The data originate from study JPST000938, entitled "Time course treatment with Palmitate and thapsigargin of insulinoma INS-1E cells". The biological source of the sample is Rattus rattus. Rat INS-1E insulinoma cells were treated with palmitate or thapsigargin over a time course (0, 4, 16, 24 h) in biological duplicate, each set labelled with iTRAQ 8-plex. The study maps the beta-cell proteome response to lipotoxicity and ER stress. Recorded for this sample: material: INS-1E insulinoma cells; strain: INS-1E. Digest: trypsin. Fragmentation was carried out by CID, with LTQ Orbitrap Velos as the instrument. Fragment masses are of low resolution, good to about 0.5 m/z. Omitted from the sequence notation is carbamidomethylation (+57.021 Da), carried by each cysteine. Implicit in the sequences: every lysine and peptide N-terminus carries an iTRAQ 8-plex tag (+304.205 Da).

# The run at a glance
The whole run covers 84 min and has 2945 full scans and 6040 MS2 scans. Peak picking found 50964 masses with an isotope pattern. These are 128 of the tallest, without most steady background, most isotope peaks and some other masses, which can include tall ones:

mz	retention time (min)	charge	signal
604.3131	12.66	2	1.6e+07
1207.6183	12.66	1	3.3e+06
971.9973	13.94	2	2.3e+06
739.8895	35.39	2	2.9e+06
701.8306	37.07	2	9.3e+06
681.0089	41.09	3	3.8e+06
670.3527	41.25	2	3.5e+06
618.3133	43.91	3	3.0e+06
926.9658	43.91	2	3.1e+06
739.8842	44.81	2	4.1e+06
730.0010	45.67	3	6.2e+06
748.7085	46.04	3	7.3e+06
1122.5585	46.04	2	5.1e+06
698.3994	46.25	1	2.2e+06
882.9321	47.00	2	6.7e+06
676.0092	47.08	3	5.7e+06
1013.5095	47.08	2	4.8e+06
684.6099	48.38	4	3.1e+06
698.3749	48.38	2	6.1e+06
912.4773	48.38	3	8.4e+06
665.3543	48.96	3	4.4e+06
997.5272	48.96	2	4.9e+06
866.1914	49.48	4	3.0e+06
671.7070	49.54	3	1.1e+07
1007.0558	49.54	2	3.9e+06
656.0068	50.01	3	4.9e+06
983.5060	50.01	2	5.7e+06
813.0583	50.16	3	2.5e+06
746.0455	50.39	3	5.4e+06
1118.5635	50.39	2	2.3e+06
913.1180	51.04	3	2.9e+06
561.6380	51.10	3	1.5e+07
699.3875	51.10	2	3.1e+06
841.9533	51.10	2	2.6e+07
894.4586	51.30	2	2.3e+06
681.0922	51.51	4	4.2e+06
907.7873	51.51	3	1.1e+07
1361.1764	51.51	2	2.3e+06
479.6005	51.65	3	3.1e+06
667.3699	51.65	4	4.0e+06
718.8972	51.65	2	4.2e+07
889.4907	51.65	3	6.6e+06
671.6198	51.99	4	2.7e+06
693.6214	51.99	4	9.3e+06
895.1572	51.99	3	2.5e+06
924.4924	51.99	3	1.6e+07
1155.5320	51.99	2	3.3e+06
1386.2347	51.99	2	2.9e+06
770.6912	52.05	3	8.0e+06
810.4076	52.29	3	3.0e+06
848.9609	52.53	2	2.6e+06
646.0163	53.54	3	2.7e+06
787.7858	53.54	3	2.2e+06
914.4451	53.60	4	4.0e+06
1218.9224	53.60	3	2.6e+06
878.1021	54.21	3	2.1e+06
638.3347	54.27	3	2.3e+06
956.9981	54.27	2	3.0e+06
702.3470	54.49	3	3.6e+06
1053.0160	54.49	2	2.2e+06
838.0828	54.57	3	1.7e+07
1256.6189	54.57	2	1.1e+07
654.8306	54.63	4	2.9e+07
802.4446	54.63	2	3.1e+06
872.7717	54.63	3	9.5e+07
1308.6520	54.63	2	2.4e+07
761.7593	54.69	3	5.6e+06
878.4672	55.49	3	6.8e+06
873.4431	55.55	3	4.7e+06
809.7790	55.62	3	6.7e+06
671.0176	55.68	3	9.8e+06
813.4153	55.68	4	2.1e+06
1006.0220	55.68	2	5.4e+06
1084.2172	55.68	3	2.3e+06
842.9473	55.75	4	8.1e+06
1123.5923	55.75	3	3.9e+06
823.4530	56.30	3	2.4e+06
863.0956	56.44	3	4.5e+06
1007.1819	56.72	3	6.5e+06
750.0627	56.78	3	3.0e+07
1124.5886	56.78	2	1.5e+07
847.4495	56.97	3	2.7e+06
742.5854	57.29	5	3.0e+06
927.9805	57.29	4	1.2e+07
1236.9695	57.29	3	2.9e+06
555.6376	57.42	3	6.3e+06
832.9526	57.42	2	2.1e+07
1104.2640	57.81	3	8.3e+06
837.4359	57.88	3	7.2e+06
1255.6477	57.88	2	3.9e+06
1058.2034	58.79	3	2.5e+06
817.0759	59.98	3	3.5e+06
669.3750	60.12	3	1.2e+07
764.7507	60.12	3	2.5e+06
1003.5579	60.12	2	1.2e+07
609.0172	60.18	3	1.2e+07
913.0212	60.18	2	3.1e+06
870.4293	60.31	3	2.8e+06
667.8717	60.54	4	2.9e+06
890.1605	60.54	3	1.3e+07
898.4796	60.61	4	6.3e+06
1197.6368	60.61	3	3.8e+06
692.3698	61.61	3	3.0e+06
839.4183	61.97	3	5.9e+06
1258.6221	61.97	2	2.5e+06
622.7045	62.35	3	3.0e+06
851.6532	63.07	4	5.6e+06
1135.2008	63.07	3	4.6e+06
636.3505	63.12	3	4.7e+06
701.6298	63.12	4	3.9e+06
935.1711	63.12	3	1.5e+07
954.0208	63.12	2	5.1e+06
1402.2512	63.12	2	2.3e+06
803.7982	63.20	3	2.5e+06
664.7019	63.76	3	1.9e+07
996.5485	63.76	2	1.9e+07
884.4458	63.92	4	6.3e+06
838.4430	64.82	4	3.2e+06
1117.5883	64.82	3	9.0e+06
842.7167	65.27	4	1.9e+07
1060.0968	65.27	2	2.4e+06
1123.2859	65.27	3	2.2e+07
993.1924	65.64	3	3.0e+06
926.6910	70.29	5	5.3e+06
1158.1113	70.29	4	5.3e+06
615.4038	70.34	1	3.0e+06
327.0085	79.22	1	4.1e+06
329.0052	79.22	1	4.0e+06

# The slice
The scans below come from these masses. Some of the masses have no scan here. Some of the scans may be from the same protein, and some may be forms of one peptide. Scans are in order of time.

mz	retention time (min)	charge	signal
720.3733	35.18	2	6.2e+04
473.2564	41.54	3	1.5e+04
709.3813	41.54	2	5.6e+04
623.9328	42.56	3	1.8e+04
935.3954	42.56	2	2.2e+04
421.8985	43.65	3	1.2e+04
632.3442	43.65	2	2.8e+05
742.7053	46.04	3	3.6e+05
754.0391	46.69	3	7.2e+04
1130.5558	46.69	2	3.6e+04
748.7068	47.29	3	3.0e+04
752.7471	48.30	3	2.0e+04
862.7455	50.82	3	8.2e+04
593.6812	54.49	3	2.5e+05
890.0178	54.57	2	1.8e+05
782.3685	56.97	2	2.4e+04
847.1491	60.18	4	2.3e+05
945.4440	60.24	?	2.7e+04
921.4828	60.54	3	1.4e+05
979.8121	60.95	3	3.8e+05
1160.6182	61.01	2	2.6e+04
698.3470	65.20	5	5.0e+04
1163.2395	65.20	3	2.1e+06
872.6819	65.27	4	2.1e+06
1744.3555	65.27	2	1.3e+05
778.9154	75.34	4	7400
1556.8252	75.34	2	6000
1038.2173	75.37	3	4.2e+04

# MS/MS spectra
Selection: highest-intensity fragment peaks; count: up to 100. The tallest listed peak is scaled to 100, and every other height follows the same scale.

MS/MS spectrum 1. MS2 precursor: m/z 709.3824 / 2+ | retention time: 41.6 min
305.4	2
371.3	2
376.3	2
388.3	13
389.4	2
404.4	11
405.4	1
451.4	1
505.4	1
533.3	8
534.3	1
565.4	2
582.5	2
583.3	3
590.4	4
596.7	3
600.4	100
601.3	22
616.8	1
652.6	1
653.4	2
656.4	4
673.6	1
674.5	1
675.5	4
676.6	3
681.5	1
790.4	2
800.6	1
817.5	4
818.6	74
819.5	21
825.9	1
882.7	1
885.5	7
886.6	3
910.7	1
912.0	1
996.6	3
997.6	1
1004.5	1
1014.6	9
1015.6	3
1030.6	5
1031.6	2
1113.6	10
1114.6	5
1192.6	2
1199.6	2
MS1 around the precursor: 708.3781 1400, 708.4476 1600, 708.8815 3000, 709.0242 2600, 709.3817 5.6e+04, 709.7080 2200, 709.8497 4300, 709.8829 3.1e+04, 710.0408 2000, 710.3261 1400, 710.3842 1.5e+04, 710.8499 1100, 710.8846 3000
Suggested sequence: VEGLDPDNVR
Assignment confidence: 0.99
Source protein: G-patch domain and KOW motifs-containing protein (Gpkow, G3V8Z3, Rattus norvegicus)
Annotation: 600.4 y5, 818.6 b5, 601.3 y5 iso1, 819.5 b5 iso1, 388.3 y3, 404.4 b1, 1014.6 y9, 533.3 b2, 885.5 y8, 1030.6 b7, 675.5 a4, 590.4 b3, 1015.6 y9 iso1, 583.3 y5-NH3, 886.6 y8 iso1, 996.6 y9-H2O, 376.3 a1, 389.4 y3 iso1, 1031.6 b7 iso1, 405.4 b1 iso1, 534.3 b2 iso1

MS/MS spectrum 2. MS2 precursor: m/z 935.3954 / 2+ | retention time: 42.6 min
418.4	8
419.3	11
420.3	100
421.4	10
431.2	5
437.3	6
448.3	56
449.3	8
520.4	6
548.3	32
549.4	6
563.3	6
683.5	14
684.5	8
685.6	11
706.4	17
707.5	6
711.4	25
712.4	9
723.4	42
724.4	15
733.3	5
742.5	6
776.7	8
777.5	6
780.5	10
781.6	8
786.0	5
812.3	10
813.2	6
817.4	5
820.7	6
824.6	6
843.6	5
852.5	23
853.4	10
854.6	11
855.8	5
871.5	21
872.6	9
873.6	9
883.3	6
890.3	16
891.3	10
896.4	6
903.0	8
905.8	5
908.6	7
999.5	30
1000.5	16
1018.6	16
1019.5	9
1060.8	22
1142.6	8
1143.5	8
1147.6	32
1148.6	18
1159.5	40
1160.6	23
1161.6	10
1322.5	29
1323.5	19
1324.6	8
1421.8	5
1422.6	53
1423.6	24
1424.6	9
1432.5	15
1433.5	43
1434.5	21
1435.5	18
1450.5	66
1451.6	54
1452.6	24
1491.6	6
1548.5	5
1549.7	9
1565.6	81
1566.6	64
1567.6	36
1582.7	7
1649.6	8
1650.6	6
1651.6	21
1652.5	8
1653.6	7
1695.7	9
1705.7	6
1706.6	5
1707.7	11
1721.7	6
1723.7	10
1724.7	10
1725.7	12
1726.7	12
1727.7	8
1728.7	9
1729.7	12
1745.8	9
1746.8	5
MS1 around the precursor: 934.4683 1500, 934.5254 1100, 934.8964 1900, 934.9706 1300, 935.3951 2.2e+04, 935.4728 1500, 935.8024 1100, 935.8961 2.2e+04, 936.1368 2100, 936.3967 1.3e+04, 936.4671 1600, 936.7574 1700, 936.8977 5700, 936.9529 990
Suggested sequence: DQYCFECDCIR
Assignment confidence: 0.99
Source protein: Histone-lysine N-methyltransferase SMYD3 (Smyd3, Q4V8B9, Rattus norvegicus)
Annotation: 420.3 b1, 1565.6 b9-NH3, 1450.5 y10, 1566.6 b9-NH3 iso1, 448.3 y3, 1451.6 y10 iso1, 1422.6 b8, 1433.5 y10-NH3, 723.4 y5, 1159.5 y8, 548.3 b2, 1147.6 b6, 999.5 y7, 1322.5 y9, 711.4 b3, 1423.6 b8 iso1, 1160.6 y8 iso1, 852.5 y6, 1434.5 y10-NH3 iso1, 871.5 b4, 1323.5 y9 iso1, 1148.6 b6 iso1, 1018.6 b5, 724.4 y5 iso1, 683.5 a3, 421.4 b1 iso1, 1695.7 b10, 872.6 b4 iso1, 1019.5 b5 iso1, 712.4 b3 iso1, 449.3 y3 iso1, 1142.6 y8-NH3, 1582.7 b9, 549.4 b2 iso1, 520.4 a2, 563.3 y4, 431.2 y3-NH3, 843.6 a4

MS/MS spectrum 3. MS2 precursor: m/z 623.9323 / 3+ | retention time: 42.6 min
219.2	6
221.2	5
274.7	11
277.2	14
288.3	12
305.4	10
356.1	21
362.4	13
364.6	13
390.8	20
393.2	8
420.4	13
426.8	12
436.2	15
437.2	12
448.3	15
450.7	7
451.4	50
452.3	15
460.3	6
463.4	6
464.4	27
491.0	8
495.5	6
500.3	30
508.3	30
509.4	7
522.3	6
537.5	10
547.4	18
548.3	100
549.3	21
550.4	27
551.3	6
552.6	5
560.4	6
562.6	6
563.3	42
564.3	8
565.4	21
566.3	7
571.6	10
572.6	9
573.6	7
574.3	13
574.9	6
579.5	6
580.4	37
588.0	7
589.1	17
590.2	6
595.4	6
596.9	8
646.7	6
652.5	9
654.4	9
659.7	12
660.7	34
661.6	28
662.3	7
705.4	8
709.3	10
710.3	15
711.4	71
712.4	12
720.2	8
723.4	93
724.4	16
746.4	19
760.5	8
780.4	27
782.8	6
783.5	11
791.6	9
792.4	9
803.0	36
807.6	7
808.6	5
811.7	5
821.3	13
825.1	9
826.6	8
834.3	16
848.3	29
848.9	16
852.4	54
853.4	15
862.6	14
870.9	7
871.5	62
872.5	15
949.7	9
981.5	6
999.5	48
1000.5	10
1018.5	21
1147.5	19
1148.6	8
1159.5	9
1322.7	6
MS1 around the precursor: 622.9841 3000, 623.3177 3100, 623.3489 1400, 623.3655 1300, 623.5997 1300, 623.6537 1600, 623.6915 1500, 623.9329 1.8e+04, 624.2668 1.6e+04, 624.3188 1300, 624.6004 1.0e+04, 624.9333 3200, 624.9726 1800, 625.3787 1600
Same neutral mass as scan 2, at another charge and at about the same time. Shared peaks include that scan's b6, y3, y4, y5, y6, y7, y8 and y9.
Suggested sequence: DQYCFECDCIR
Assignment confidence: 0.99
Source protein: Histone-lysine N-methyltransferase SMYD3 (Smyd3, Q4V8B9, Rattus norvegicus)
Annotation: 548.3 b2, 723.4 y5, 711.4 b3, 871.5 b4, 852.4 y6, 999.5 y7, 563.3 y4, 580.4 y8++, 500.3 y7++, 1018.5 b5, 549.3 b2 iso1, 565.4 b6-H2O++, 1147.5 b6, 834.3 y6-H2O, 724.4 y5 iso1, 853.4 y6 iso1, 872.5 b4 iso1, 448.3 y3, 362.4 y5++, 420.4 b1, 574.3 b6++, 712.4 b3 iso1, 288.3 y2, 426.8 y6++, 1159.5 y8, 654.4 b7++, 564.3 y4 iso1, 1148.6 b6 iso1, 705.4 y5-H2O, 1322.7 y9, 981.5 y7-H2O

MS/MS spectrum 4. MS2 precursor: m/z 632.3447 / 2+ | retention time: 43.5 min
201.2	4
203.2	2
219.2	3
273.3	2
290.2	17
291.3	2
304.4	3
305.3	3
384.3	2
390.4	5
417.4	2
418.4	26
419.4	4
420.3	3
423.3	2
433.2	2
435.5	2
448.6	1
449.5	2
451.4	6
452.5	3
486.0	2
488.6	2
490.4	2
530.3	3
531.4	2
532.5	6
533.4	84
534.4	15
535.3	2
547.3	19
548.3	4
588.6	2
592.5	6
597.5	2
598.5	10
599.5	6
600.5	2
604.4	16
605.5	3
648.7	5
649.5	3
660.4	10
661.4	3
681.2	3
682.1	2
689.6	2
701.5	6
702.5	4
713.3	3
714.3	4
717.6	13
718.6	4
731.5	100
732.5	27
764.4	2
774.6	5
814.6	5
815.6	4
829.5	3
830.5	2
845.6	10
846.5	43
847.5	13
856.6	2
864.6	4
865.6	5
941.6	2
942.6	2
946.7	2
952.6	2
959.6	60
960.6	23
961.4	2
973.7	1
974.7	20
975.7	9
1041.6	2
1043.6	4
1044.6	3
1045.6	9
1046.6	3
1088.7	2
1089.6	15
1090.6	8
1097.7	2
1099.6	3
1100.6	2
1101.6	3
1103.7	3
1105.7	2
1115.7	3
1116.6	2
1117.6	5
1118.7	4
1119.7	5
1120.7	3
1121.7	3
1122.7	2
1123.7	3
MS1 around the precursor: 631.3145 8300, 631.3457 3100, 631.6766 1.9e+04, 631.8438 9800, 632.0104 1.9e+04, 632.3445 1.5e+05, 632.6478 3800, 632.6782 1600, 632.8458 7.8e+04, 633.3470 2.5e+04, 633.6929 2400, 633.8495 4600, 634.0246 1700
Suggested sequence: LDALGAEDR
Assignment confidence: 0.99
Source protein: ADP-sugar pyrophosphatase (Nudt5, Q6AY63, Rattus norvegicus)
Annotation: 731.5 y7, 533.4 b2, 846.5 y8, 732.5 y7 iso1, 418.4 b1, 974.7 b7, 547.3 y5, 290.2 y2, 604.4 b3, 534.4 b2 iso1, 1089.6 b8, 717.6 b4, 847.5 y8 iso1, 845.6 b6, 660.4 y6, 975.7 b7 iso1, 1090.6 b8 iso1, 774.6 b5, 390.4 a1, 548.3 y5 iso1, 718.6 b4 iso1, 829.5 y8-NH3, 605.5 b3 iso1, 661.4 y6 iso1, 713.3 y7-H2O, 530.3 y5-NH3, 490.4 y4, 689.6 a4, 273.3 y2-NH3, 830.5 y8-NH3 iso1

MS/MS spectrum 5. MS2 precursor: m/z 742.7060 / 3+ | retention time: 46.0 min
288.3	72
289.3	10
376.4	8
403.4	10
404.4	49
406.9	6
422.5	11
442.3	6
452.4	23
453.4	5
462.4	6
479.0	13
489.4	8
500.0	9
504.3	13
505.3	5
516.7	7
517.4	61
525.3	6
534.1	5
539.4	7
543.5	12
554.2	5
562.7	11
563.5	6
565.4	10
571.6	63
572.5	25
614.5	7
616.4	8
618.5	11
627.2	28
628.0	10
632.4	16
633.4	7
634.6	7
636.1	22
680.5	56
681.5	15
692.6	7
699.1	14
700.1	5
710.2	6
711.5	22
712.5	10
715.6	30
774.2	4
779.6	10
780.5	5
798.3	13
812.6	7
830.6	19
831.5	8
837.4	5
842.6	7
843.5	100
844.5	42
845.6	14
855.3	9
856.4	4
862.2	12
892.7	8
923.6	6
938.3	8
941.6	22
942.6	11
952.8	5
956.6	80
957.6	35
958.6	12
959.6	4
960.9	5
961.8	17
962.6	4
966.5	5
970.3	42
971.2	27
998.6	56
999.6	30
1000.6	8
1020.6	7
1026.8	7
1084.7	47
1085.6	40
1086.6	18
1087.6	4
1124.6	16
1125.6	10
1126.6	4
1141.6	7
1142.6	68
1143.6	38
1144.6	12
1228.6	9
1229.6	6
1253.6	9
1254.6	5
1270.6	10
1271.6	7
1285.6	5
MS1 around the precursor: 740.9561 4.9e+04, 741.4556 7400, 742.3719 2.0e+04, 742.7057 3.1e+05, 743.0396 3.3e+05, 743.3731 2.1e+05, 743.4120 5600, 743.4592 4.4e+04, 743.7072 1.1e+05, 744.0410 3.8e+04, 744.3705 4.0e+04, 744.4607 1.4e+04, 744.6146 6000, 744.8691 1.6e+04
Suggested sequence: M(+15.99)LDYLQGSGE(-18.01)TPQTDIR
Assignment confidence: 0.55
Could also be: M(+15.99)LDYLQGSGET(-18.01)PQTDIR - 0.20; M(+15.99)LDYLQGS(-18.01)GETPQTDIR - 0.10
Too few site-determining ions to place the modification firmly.
Source protein: Glucosidase II alpha subunit (Ganab, D3ZAN3, Rattus norvegicus)
Annotation (first sequence): 843.5 b4, 956.6 b5, 288.3 y2, 1142.6 y11, 571.6 y11++ or b7++, 680.5 b3, 998.6 y9, 1084.7 b6, 970.3 b15++, 844.5 b4 iso1, 1143.6 y11 iso1, 957.6 b5 iso1, 999.6 y9 iso1, 452.4 b1, 711.5 y6-H2O, 636.1 y12++, 941.6 y8, 830.6 y7, 1124.6 b7-NH3 or y11-H2O, 632.4 y5, 681.5 b3 iso1, 699.1 b10++, 504.3 y4, 479.0 b5++, 543.5 y10++, 862.2 b13++, 422.5 b4++, 942.6 y8 iso1, 1270.6 y12, 403.4 y3, 565.4 b2, 500.0 y9++, 1253.6 y12-NH3, 1228.6 b8, 692.6 y13++, 1141.6 b7, 633.4 y5 iso1, 1271.6 y12 iso1, 812.6 y7-H2O, 923.6 y8-H2O, 1229.6 b8 iso1, 1254.6 y12-NH3 iso1, 453.4 b1 iso1, 505.3 y4 iso1, 774.2 y14++

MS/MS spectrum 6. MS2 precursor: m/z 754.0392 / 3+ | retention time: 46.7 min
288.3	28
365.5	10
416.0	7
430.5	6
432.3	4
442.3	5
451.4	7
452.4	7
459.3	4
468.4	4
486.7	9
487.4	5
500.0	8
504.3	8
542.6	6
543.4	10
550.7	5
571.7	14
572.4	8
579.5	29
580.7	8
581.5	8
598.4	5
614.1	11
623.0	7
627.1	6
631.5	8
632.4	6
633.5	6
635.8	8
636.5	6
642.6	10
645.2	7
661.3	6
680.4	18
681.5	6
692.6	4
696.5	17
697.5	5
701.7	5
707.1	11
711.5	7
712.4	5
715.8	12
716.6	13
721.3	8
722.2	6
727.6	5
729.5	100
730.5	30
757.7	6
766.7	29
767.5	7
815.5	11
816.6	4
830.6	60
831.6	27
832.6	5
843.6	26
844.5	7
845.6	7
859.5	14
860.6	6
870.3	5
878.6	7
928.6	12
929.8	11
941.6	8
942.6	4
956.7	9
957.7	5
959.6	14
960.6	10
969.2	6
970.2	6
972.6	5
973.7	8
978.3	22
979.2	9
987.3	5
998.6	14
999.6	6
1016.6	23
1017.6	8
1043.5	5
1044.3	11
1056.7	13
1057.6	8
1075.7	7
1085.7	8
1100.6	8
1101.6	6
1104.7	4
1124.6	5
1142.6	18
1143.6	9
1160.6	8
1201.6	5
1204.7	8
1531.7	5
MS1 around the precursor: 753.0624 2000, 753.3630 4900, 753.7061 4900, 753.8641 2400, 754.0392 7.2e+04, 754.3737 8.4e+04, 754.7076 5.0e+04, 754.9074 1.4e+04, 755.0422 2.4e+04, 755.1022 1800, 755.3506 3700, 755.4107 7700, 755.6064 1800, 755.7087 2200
Suggested sequence: M(+31.99)LDYLQGSGETPQTDIR
Assignment confidence: 0.90
Source protein: Glucosidase II alpha subunit (Ganab, D3ZAN3, Rattus norvegicus)
Annotation: 729.5 y6, 830.6 y7, 730.5 y6 iso1, 579.5 b7++, 766.7 b11++, 288.3 y2, 831.6 y7 iso1, 1016.6 y9, 978.3 b15-H2O++, 1142.6 y11-H2O, 696.5 b3, 998.6 y9-H2O, 859.5 b4, 959.6 y8, 715.8 b10++, 614.1 b8-H2O++, 707.1 b10-H2O++, 365.5 y6++, 543.4 y10-H2O++, 642.6 b9-H2O++, 960.6 y8 iso1, 1143.6 y11-H2O iso1, 1160.6 y11, 941.6 y8-H2O, 1017.6 y9 iso1, 1100.6 b6, 504.3 y4, 1085.7 y10-H2O, 711.5 y6-H2O, 623.0 b8++, 860.6 b4 iso1, 1101.6 b6 iso1, 697.5 b3 iso1, 972.6 b5, 487.4 y4-NH3, 468.4 b1

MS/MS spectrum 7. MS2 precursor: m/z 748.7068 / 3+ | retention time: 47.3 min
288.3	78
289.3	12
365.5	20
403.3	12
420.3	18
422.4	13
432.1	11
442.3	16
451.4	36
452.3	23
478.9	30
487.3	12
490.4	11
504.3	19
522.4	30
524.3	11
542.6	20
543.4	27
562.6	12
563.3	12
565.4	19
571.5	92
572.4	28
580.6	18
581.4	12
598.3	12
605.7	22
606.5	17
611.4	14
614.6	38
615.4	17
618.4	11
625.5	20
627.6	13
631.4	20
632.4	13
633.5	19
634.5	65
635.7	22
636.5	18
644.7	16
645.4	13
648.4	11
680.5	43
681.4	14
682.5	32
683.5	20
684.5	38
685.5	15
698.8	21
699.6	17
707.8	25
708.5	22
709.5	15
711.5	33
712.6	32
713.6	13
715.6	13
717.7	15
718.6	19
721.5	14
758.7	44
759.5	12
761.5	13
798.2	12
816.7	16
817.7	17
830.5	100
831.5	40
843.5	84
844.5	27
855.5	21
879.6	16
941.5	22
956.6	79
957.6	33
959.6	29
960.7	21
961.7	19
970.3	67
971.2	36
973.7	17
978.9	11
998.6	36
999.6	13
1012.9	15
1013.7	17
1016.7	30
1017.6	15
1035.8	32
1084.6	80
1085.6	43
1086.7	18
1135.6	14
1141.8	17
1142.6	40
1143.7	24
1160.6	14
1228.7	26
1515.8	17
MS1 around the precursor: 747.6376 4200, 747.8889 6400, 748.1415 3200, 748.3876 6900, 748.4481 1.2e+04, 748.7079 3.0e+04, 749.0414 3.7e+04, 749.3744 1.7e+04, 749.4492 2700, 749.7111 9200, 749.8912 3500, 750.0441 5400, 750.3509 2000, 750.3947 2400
Compared with scan 6, the neutral mass is about 16.00 Da lighter. Shared peaks include scan 6's y2, y4, y6++, y7, y8, y9 and y11. Shifted by that mass, divided by the ion's charge: that scan's b3 to 680.5, b4 to 843.5, b5 to 956.6, b6 to 1084.6, b11++ to 758.7.
Suggested sequence: M(+15.99)LDYLQGSGETPQTDIR
Assignment confidence: 0.99
Source protein: Glucosidase II alpha subunit (Ganab, D3ZAN3, Rattus norvegicus)
Annotation: 830.5 y7, 843.5 b4, 1084.6 b6, 956.6 b5, 288.3 y2, 970.3 b15-H2O++, 634.5 b9-H2O++, 758.7 b11++, 1085.6 b6 iso1, 680.5 b3, 831.5 y7 iso1, 711.5 y6-H2O, 957.6 b5 iso1, 1035.8 b16++, 1016.7 y9, 959.6 y8, 844.5 b4 iso1, 1228.7 b8, 960.7 y8 iso1, 365.5 y6++, 504.3 y4, 565.4 b2, 1141.8 b7, 1515.8 b11, 1017.6 y9 iso1, 1160.6 y11, 681.4 b3 iso1, 632.4 y5, 487.3 y4-NH3, 403.3 y3

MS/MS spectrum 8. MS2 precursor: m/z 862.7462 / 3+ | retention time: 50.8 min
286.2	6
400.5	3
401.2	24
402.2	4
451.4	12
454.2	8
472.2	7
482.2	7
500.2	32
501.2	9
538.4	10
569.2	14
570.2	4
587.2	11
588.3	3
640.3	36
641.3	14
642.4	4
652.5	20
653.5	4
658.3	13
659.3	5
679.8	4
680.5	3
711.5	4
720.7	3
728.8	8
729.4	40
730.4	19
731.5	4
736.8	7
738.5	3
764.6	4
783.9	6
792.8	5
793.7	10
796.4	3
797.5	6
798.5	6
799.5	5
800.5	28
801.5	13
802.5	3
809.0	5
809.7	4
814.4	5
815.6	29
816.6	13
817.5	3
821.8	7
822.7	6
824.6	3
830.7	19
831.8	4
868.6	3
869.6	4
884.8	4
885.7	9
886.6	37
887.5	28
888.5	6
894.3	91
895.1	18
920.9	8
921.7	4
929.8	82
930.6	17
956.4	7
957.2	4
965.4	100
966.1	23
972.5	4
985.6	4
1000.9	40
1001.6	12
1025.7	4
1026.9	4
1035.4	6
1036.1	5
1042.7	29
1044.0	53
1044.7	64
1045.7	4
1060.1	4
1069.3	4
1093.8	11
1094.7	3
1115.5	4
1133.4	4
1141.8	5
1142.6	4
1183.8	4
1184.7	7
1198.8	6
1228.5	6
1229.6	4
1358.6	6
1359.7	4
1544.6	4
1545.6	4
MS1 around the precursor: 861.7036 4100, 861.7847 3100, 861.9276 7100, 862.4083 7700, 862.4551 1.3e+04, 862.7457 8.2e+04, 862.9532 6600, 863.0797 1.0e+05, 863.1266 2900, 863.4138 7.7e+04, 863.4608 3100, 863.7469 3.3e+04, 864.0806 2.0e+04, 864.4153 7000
Suggested sequence: unknown

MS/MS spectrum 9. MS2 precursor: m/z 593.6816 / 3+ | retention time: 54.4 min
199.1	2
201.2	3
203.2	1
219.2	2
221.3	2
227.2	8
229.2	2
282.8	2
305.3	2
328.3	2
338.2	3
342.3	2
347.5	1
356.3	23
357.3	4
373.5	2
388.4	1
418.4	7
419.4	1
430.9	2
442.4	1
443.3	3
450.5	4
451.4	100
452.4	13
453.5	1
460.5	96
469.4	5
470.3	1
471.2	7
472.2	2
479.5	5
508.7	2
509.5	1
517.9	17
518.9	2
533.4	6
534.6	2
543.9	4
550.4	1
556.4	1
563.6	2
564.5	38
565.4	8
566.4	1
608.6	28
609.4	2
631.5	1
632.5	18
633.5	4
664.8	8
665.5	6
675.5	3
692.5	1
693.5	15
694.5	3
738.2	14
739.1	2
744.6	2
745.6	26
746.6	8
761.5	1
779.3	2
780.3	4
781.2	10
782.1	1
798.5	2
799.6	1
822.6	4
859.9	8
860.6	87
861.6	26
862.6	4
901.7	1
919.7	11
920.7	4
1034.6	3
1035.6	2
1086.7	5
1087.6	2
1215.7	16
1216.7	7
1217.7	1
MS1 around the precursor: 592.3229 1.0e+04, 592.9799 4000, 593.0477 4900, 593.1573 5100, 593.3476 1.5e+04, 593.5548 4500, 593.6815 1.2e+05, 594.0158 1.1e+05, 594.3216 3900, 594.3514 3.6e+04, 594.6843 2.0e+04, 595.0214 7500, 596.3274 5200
Suggested sequence: IDVLDPEELK
Assignment confidence: 0.99
Source protein: Polysaccharide biosynthesis domain containing 1 (Pbdc1, G3V6C3, Rattus norvegicus)
Annotation: 451.4 y1, 460.5 y5++, 860.6 b5, 564.5 y2, 608.6 b8++, 861.6 b5 iso1, 745.6 b4, 632.5 b3, 517.9 y6++, 1215.7 b8, 693.5 y3, 452.4 y1 iso1, 919.7 y5, 746.6 b4 iso1, 1216.7 b8 iso1, 418.4 b1, 533.4 b2, 1086.7 b7, 479.5 b6++, 633.5 b3 iso1, 543.9 b7++, 920.7 y5 iso1, 822.6 y4, 694.5 y3 iso1, 1034.6 y6, 675.5 y3-H2O, 282.8 y2++, 1087.6 b7 iso1, 430.9 b5++, 534.6 b2 iso1, 1035.6 y6 iso1, 419.4 b1 iso1

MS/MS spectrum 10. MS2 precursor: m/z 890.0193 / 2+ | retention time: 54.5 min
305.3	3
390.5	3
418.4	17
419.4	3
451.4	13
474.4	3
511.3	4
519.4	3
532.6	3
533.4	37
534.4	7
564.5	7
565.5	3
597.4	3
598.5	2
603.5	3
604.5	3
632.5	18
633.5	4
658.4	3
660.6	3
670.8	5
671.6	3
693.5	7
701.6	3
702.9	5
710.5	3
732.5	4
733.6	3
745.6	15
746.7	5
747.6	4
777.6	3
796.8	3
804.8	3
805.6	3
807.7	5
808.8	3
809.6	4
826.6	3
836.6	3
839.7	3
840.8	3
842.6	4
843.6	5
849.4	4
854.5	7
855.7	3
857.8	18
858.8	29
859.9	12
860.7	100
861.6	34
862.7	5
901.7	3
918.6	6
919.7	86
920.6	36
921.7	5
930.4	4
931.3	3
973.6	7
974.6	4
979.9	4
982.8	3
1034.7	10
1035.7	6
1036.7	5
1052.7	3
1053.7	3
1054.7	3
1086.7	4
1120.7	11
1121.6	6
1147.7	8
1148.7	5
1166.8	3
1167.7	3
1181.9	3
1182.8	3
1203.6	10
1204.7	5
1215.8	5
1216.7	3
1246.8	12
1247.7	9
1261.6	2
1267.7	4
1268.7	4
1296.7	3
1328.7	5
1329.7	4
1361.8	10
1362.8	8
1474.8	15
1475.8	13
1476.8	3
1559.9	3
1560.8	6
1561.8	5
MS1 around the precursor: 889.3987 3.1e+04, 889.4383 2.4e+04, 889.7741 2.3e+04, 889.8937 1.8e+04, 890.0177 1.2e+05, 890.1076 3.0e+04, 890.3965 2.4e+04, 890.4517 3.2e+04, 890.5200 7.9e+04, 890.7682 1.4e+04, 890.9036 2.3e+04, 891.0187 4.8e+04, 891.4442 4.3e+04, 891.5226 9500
The same neutral mass as scan 9, in a different charge state and at about the same time. Shared peaks include that scan's b5, b7, b8, y1, y2, y3, y5 and y6.
Suggested sequence: IDVLDPEELK
Assignment confidence: 0.99
Source protein: Polysaccharide biosynthesis domain containing 1 (Pbdc1, G3V6C3, Rattus norvegicus)
Annotation: 860.7 b5, 919.7 y5, 533.4 b2, 920.6 y5 iso1, 861.6 b5 iso1, 632.5 b3, 418.4 b1, 745.6 b4, 451.4 y1, 1246.8 y8, 1034.7 y6, 1361.8 y9, 1247.7 y8 iso1, 1362.8 y9 iso1, 1147.7 y7, 534.4 b2 iso1, 693.5 y3, 564.5 y2, 1035.7 y6 iso1, 1215.8 b8, 746.7 b4 iso1, 1148.7 y7 iso1, 842.6 b5-H2O, 1086.7 b7, 633.5 b3 iso1, 805.6 y4-NH3, 604.5 a3, 390.5 a1, 901.7 y5-H2O, 1216.7 b8 iso1, 565.5 y2 iso1, 419.4 b1 iso1

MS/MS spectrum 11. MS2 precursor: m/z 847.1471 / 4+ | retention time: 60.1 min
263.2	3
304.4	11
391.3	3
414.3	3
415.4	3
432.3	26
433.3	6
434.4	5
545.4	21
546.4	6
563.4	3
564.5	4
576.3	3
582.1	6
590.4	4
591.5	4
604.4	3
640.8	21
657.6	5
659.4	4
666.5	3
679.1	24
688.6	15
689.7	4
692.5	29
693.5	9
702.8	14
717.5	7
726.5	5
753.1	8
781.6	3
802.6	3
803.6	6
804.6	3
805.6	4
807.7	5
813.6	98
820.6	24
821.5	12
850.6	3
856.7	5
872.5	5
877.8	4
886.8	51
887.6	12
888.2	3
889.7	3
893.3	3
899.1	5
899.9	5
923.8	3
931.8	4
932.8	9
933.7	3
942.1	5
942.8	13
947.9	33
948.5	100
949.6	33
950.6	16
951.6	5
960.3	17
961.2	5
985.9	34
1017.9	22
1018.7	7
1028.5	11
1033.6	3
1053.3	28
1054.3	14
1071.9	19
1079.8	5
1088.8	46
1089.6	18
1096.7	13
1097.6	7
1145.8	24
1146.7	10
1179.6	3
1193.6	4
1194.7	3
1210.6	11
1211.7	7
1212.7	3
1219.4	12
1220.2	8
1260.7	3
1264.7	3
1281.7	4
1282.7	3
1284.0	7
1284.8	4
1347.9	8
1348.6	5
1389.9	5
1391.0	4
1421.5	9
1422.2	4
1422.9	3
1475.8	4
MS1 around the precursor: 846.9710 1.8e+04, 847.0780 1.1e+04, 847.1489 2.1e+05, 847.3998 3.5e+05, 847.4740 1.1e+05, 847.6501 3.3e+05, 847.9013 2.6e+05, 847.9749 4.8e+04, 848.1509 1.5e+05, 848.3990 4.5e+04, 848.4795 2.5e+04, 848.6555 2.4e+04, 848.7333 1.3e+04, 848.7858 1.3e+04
Suggested sequence: FTLDCTHPVED(-18.01)GIM(+15.99)DAANFEQFLQER
Assignment confidence: 0.60
Could also be: FTLDCTHPVE(-18.01)DGIM(+15.99)DAANFEQFLQER - 0.15; FTLDCTHPVEDGIM(+15.99)D(-18.01)AANFEQFLQER - 0.05
Too few site-determining ions to place the modification firmly.
Source protein: Large ribosomal subunit protein eL22 (Rpl22, P47198, Rattus norvegicus)
Annotation (first sequence): 886.8 b13++, 1088.8 b17++, 949.6 y7, 692.5 y5, 1053.3 b16++, 432.3 y3, 1145.8 b18++, 820.6 y6, 1017.9 b15++, 545.4 y4, 960.3 b14++, 950.6 y7 iso1, 688.6 b9++, 1096.7 y8, 1219.4 b19++, 821.5 y6 iso1, 1210.6 y9, 304.4 y2, 693.5 y5 iso1, 1421.5 b22++, 1211.7 y9 iso1, 1097.6 y8 iso1, 433.3 y3 iso1, 546.4 y4 iso1, 1281.7 y10, 590.4 b7++, 1193.6 y9-NH3, 414.3 y3-H2O, 1282.7 y10 iso1, 666.5 b3, 781.6 b4, 802.6 y6-H2O, 1264.7 y10-NH3, 1194.7 y9-NH3 iso1, 1179.6 b7

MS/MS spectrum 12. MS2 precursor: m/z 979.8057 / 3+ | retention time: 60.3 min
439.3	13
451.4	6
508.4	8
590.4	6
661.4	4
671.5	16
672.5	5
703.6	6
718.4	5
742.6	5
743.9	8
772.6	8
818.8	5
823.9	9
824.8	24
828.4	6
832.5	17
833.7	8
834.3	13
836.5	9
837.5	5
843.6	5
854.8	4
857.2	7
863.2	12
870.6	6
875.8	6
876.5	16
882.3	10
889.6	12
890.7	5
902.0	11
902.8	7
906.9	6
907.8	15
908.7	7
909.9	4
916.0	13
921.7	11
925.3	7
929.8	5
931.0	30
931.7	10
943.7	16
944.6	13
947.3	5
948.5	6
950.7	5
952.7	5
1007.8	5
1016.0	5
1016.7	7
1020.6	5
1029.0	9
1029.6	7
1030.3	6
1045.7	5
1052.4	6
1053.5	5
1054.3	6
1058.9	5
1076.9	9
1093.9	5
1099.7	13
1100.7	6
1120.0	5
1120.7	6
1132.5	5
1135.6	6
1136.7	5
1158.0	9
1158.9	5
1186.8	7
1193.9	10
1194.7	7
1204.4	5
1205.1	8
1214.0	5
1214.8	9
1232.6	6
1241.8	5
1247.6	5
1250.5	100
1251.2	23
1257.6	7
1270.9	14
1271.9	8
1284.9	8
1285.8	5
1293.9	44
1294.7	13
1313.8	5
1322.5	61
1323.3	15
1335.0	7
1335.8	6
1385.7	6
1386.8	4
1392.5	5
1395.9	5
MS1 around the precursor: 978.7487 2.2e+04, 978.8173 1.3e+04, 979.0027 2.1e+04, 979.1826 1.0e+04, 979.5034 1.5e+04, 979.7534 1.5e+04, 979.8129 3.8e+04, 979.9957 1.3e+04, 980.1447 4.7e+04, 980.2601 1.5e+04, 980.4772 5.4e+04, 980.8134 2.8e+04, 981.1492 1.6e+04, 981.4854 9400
Suggested sequence: unknown

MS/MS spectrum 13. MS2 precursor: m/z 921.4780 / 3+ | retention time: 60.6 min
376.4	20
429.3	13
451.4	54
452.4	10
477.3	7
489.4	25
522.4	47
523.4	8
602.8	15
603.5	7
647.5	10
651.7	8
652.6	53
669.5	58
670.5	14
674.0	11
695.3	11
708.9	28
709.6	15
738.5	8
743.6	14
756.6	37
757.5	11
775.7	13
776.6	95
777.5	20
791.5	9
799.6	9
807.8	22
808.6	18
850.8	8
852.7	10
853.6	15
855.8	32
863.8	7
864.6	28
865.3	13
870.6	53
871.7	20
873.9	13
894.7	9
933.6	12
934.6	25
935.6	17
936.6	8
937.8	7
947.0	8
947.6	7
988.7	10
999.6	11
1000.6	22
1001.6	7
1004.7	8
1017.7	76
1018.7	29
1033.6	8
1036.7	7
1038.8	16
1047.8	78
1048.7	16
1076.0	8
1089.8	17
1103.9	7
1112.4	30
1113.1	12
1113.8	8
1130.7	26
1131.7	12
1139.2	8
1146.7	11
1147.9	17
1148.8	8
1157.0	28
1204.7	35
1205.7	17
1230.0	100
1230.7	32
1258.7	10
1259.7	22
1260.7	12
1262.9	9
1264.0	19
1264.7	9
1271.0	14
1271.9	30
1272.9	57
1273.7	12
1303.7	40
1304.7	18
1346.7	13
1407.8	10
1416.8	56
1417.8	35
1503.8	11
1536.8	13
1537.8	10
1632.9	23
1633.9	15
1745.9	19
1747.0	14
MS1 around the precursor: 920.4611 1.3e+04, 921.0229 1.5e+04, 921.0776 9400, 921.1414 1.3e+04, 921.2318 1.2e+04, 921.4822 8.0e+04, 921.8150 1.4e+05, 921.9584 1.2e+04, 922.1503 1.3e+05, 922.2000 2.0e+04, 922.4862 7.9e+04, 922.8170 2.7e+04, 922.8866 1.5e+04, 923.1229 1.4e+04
Suggested sequence: AIGTEPDTDVLSEIM(+15.99)NSFAK
Assignment confidence: 0.90
Source protein: Ran-binding protein 6 (Ranbp6, D4A634, Rattus norvegicus)
Annotation: 776.6 b5, 1047.8 b17++, 1017.7 y6, 669.5 y3, 1416.8 b11, 451.4 y1, 870.6 y5, 652.6 b10++, 522.4 y2, 1303.7 b10, 756.6 y4, 1204.7 b9, 1417.8 b11 iso1, 1112.4 b18-H2O++, 1018.7 y6 iso1, 708.9 b11++, 1157.0 b19++, 864.6 b14-H2O++, 1130.7 y7, 489.4 b2, 1632.9 b13, 1000.6 y6-NH3, 1259.7 y8, 376.4 b1, 777.5 b5 iso1, 871.7 y5 iso1, 1745.9 b14, 1304.7 b10 iso1, 1205.7 b9 iso1, 1089.8 b8, 1038.8 b17-H2O++, 1633.9 b13 iso1, 853.6 y5-NH3, 743.6 b12-H2O++, 1747.0 b14 iso1, 670.5 y3 iso1, 1346.7 y9, 1260.7 y8 iso1, 1131.7 y7 iso1, 757.5 y4 iso1, 674.0 y9++, 999.6 y6-H2O, 1503.8 b12, 988.7 b7, 647.5 b4, 452.4 y1 iso1, 523.4 y2 iso1, 738.5 y4-H2O, 947.0 b15++, 1001.6 y6-NH3 iso1

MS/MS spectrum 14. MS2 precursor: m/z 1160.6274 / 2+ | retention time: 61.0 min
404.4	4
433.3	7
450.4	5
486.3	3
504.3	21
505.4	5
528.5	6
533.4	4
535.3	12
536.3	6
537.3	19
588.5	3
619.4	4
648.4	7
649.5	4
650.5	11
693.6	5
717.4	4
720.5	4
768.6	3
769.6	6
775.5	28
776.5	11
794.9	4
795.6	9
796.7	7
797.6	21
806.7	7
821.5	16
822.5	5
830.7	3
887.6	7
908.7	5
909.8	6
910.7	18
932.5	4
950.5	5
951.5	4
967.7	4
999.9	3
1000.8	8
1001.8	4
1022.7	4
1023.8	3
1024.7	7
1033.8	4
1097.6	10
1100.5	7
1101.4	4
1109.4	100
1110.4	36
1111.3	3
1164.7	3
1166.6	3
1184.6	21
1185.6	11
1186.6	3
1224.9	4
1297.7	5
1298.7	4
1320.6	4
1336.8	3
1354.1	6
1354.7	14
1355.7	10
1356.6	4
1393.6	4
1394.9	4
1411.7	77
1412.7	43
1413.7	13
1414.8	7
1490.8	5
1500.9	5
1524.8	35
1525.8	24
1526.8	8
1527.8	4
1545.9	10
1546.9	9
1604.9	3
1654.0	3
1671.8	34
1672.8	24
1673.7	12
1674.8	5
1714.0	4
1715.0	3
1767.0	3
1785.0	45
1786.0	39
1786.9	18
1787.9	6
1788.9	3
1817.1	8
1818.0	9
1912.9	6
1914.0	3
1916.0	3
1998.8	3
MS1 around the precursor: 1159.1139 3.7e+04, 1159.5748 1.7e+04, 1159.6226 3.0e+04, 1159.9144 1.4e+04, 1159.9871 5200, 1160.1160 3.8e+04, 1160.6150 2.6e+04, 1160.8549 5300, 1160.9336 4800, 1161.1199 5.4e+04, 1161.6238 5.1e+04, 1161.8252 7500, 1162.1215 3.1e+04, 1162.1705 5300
Suggested sequence: unassigned

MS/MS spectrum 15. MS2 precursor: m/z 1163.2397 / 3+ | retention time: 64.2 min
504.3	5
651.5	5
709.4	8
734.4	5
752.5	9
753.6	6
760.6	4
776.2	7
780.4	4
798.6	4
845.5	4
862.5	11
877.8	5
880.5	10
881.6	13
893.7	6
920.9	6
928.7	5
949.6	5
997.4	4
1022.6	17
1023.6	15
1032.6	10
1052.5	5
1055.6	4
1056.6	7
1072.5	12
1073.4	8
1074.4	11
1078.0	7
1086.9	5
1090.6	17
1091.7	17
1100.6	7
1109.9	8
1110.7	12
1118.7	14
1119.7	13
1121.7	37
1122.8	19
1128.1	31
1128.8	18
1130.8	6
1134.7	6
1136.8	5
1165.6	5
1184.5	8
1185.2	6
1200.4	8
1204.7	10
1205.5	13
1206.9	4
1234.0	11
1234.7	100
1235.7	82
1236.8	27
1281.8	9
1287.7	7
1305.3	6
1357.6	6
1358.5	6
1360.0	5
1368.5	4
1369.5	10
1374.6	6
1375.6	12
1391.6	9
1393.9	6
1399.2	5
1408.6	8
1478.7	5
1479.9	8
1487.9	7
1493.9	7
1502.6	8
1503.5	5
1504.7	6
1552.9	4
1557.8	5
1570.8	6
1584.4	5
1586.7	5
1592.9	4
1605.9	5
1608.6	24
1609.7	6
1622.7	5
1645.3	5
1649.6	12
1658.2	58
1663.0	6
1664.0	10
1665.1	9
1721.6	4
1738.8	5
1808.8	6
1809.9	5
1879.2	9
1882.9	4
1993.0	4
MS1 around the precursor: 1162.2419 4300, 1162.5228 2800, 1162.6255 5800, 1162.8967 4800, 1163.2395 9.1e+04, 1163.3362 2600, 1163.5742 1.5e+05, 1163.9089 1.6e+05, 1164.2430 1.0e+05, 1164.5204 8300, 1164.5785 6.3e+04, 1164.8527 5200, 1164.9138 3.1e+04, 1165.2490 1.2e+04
Suggested sequence: AFADALEVIPMALSENSGM(+31.99)NPIQTM(+15.99)TEVR
Assignment confidence: 0.85
Source protein: T-complex protein 1 subunit epsilon (Cct5, Q68FQ0, Rattus norvegicus)
Annotation: 1234.7 b9, 1235.7 b9 iso1, 1121.7 b8, 1122.8 b8 iso1, 1022.6 b7, 1090.6 y9, 1118.7 y20-H2O++, 862.5 y7-H2O, 1234.0 y22++, 880.5 y7, 1204.7 y10, 1032.6 b17++, 752.5 y6 or a5, 709.4 b4, 893.7 b6, 734.4 y6-H2O, 504.3 y4, 651.5 y5, 780.4 b5

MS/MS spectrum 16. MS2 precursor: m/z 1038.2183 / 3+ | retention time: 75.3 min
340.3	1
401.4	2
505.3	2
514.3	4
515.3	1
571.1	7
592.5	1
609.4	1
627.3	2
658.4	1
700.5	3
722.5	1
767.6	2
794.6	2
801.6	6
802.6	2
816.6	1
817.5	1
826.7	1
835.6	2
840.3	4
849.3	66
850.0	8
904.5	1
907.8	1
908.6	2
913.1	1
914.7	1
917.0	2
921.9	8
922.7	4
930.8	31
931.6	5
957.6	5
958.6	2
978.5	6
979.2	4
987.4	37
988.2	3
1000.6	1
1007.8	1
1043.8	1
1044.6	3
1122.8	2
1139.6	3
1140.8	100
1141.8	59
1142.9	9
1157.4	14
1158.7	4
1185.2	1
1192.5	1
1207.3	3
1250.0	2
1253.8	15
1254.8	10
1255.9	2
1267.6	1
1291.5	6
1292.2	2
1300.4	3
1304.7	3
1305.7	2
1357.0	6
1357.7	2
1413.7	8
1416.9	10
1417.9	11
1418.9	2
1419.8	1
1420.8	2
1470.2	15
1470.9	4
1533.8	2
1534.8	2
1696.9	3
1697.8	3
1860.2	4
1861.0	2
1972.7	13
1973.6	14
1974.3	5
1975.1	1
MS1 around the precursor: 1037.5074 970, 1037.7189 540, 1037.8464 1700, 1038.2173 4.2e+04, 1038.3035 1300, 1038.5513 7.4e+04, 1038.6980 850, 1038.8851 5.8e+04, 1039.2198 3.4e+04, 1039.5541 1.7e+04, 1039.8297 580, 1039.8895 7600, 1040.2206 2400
Suggested sequence: TVSSDYSIFDNYYIPEITSVLLLR
Assignment confidence: 0.99
Source protein: Archaemetzincin-2 (Amz2, Q400C7, Rattus norvegicus)
Annotation: 1140.8 y10, 849.3 b12++, 1141.8 y10 iso1, 987.4 b14++, 930.8 b13++, 1470.2 b23++, 1253.8 y11, 1417.9 y12 iso1, 1416.9 y12, 1254.8 y11 iso1, 921.9 b13-H2O++ or b13-NH3++, 1413.7 b22++, 571.1 y10++, 801.6 y7, 957.6 b6, 514.3 y4, 1207.3 b18++, 1697.8 b12 iso1, 1696.9 b12, 1139.6 b8-H2O, 1300.4 b20++, 700.5 y6, 1044.6 b7, 958.6 b6 iso1, 1122.8 y10-H2O, 505.3 b2, 802.6 y7 iso1, 914.7 y8, 515.3 y4 iso1

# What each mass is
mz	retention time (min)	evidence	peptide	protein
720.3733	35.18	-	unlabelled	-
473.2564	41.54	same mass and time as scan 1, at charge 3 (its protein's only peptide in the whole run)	VEGLDPDNVR	Gpkow (rests on one peptide)
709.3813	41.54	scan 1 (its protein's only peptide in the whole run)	VEGLDPDNVR	Gpkow (rests on one peptide)
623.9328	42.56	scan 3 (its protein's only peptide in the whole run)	DQYCFECDCIR	Smyd3 (rests on one peptide)
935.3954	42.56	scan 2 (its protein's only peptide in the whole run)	DQYCFECDCIR	Smyd3 (rests on one peptide)
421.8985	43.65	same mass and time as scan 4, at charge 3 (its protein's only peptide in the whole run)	LDALGAEDR	Nudt5 (rests on one peptide)
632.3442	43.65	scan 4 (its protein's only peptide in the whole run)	LDALGAEDR	Nudt5 (rests on one peptide)
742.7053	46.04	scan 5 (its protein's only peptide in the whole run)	M(+15.99)LDYLQGSGE(-18.01)TPQTDIR (site uncertain)	Ganab (rests on one peptide)
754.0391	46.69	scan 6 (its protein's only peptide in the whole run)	M(+31.99)LDYLQGSGETPQTDIR	Ganab (rests on one peptide)
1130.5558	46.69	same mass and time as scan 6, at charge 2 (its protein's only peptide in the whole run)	M(+31.99)LDYLQGSGETPQTDIR	Ganab (rests on one peptide)
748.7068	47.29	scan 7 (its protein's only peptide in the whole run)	M(+15.99)LDYLQGSGETPQTDIR	Ganab (rests on one peptide)
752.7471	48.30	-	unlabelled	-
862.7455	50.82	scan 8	unlabelled	-
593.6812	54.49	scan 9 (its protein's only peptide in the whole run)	IDVLDPEELK	Pbdc1 (rests on one peptide)
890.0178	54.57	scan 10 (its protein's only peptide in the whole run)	IDVLDPEELK	Pbdc1 (rests on one peptide)
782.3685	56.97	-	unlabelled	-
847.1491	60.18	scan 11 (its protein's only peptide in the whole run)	FTLDCTHPVED(-18.01)GIM(+15.99)DAANFEQFLQER (site uncertain)	Rpl22 (rests on one peptide)
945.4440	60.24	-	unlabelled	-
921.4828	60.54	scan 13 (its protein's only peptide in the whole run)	AIGTEPDTDVLSEIM(+15.99)NSFAK	Ranbp6 (rests on one peptide)
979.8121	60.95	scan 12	unlabelled	-
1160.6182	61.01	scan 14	unlabelled	-
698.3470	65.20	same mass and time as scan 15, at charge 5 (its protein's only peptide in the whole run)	AFADALEVIPMALSENSGM(+31.99)NPIQTM(+15.99)TEVR	Cct5 (rests on one peptide)
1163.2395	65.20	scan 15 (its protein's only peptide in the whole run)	AFADALEVIPMALSENSGM(+31.99)NPIQTM(+15.99)TEVR	Cct5 (rests on one peptide)
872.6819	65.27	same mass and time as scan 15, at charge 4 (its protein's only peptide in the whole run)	AFADALEVIPMALSENSGM(+31.99)NPIQTM(+15.99)TEVR	Cct5 (rests on one peptide)
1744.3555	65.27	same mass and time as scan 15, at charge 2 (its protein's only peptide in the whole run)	AFADALEVIPMALSENSGM(+31.99)NPIQTM(+15.99)TEVR	Cct5 (rests on one peptide)
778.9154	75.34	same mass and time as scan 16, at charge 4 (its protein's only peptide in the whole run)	TVSSDYSIFDNYYIPEITSVLLLR	Amz2 (rests on one peptide)
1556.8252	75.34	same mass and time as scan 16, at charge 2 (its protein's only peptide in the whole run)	TVSSDYSIFDNYYIPEITSVLLLR	Amz2 (rests on one peptide)
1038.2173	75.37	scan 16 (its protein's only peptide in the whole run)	TVSSDYSIFDNYYIPEITSVLLLR	Amz2 (rests on one peptide)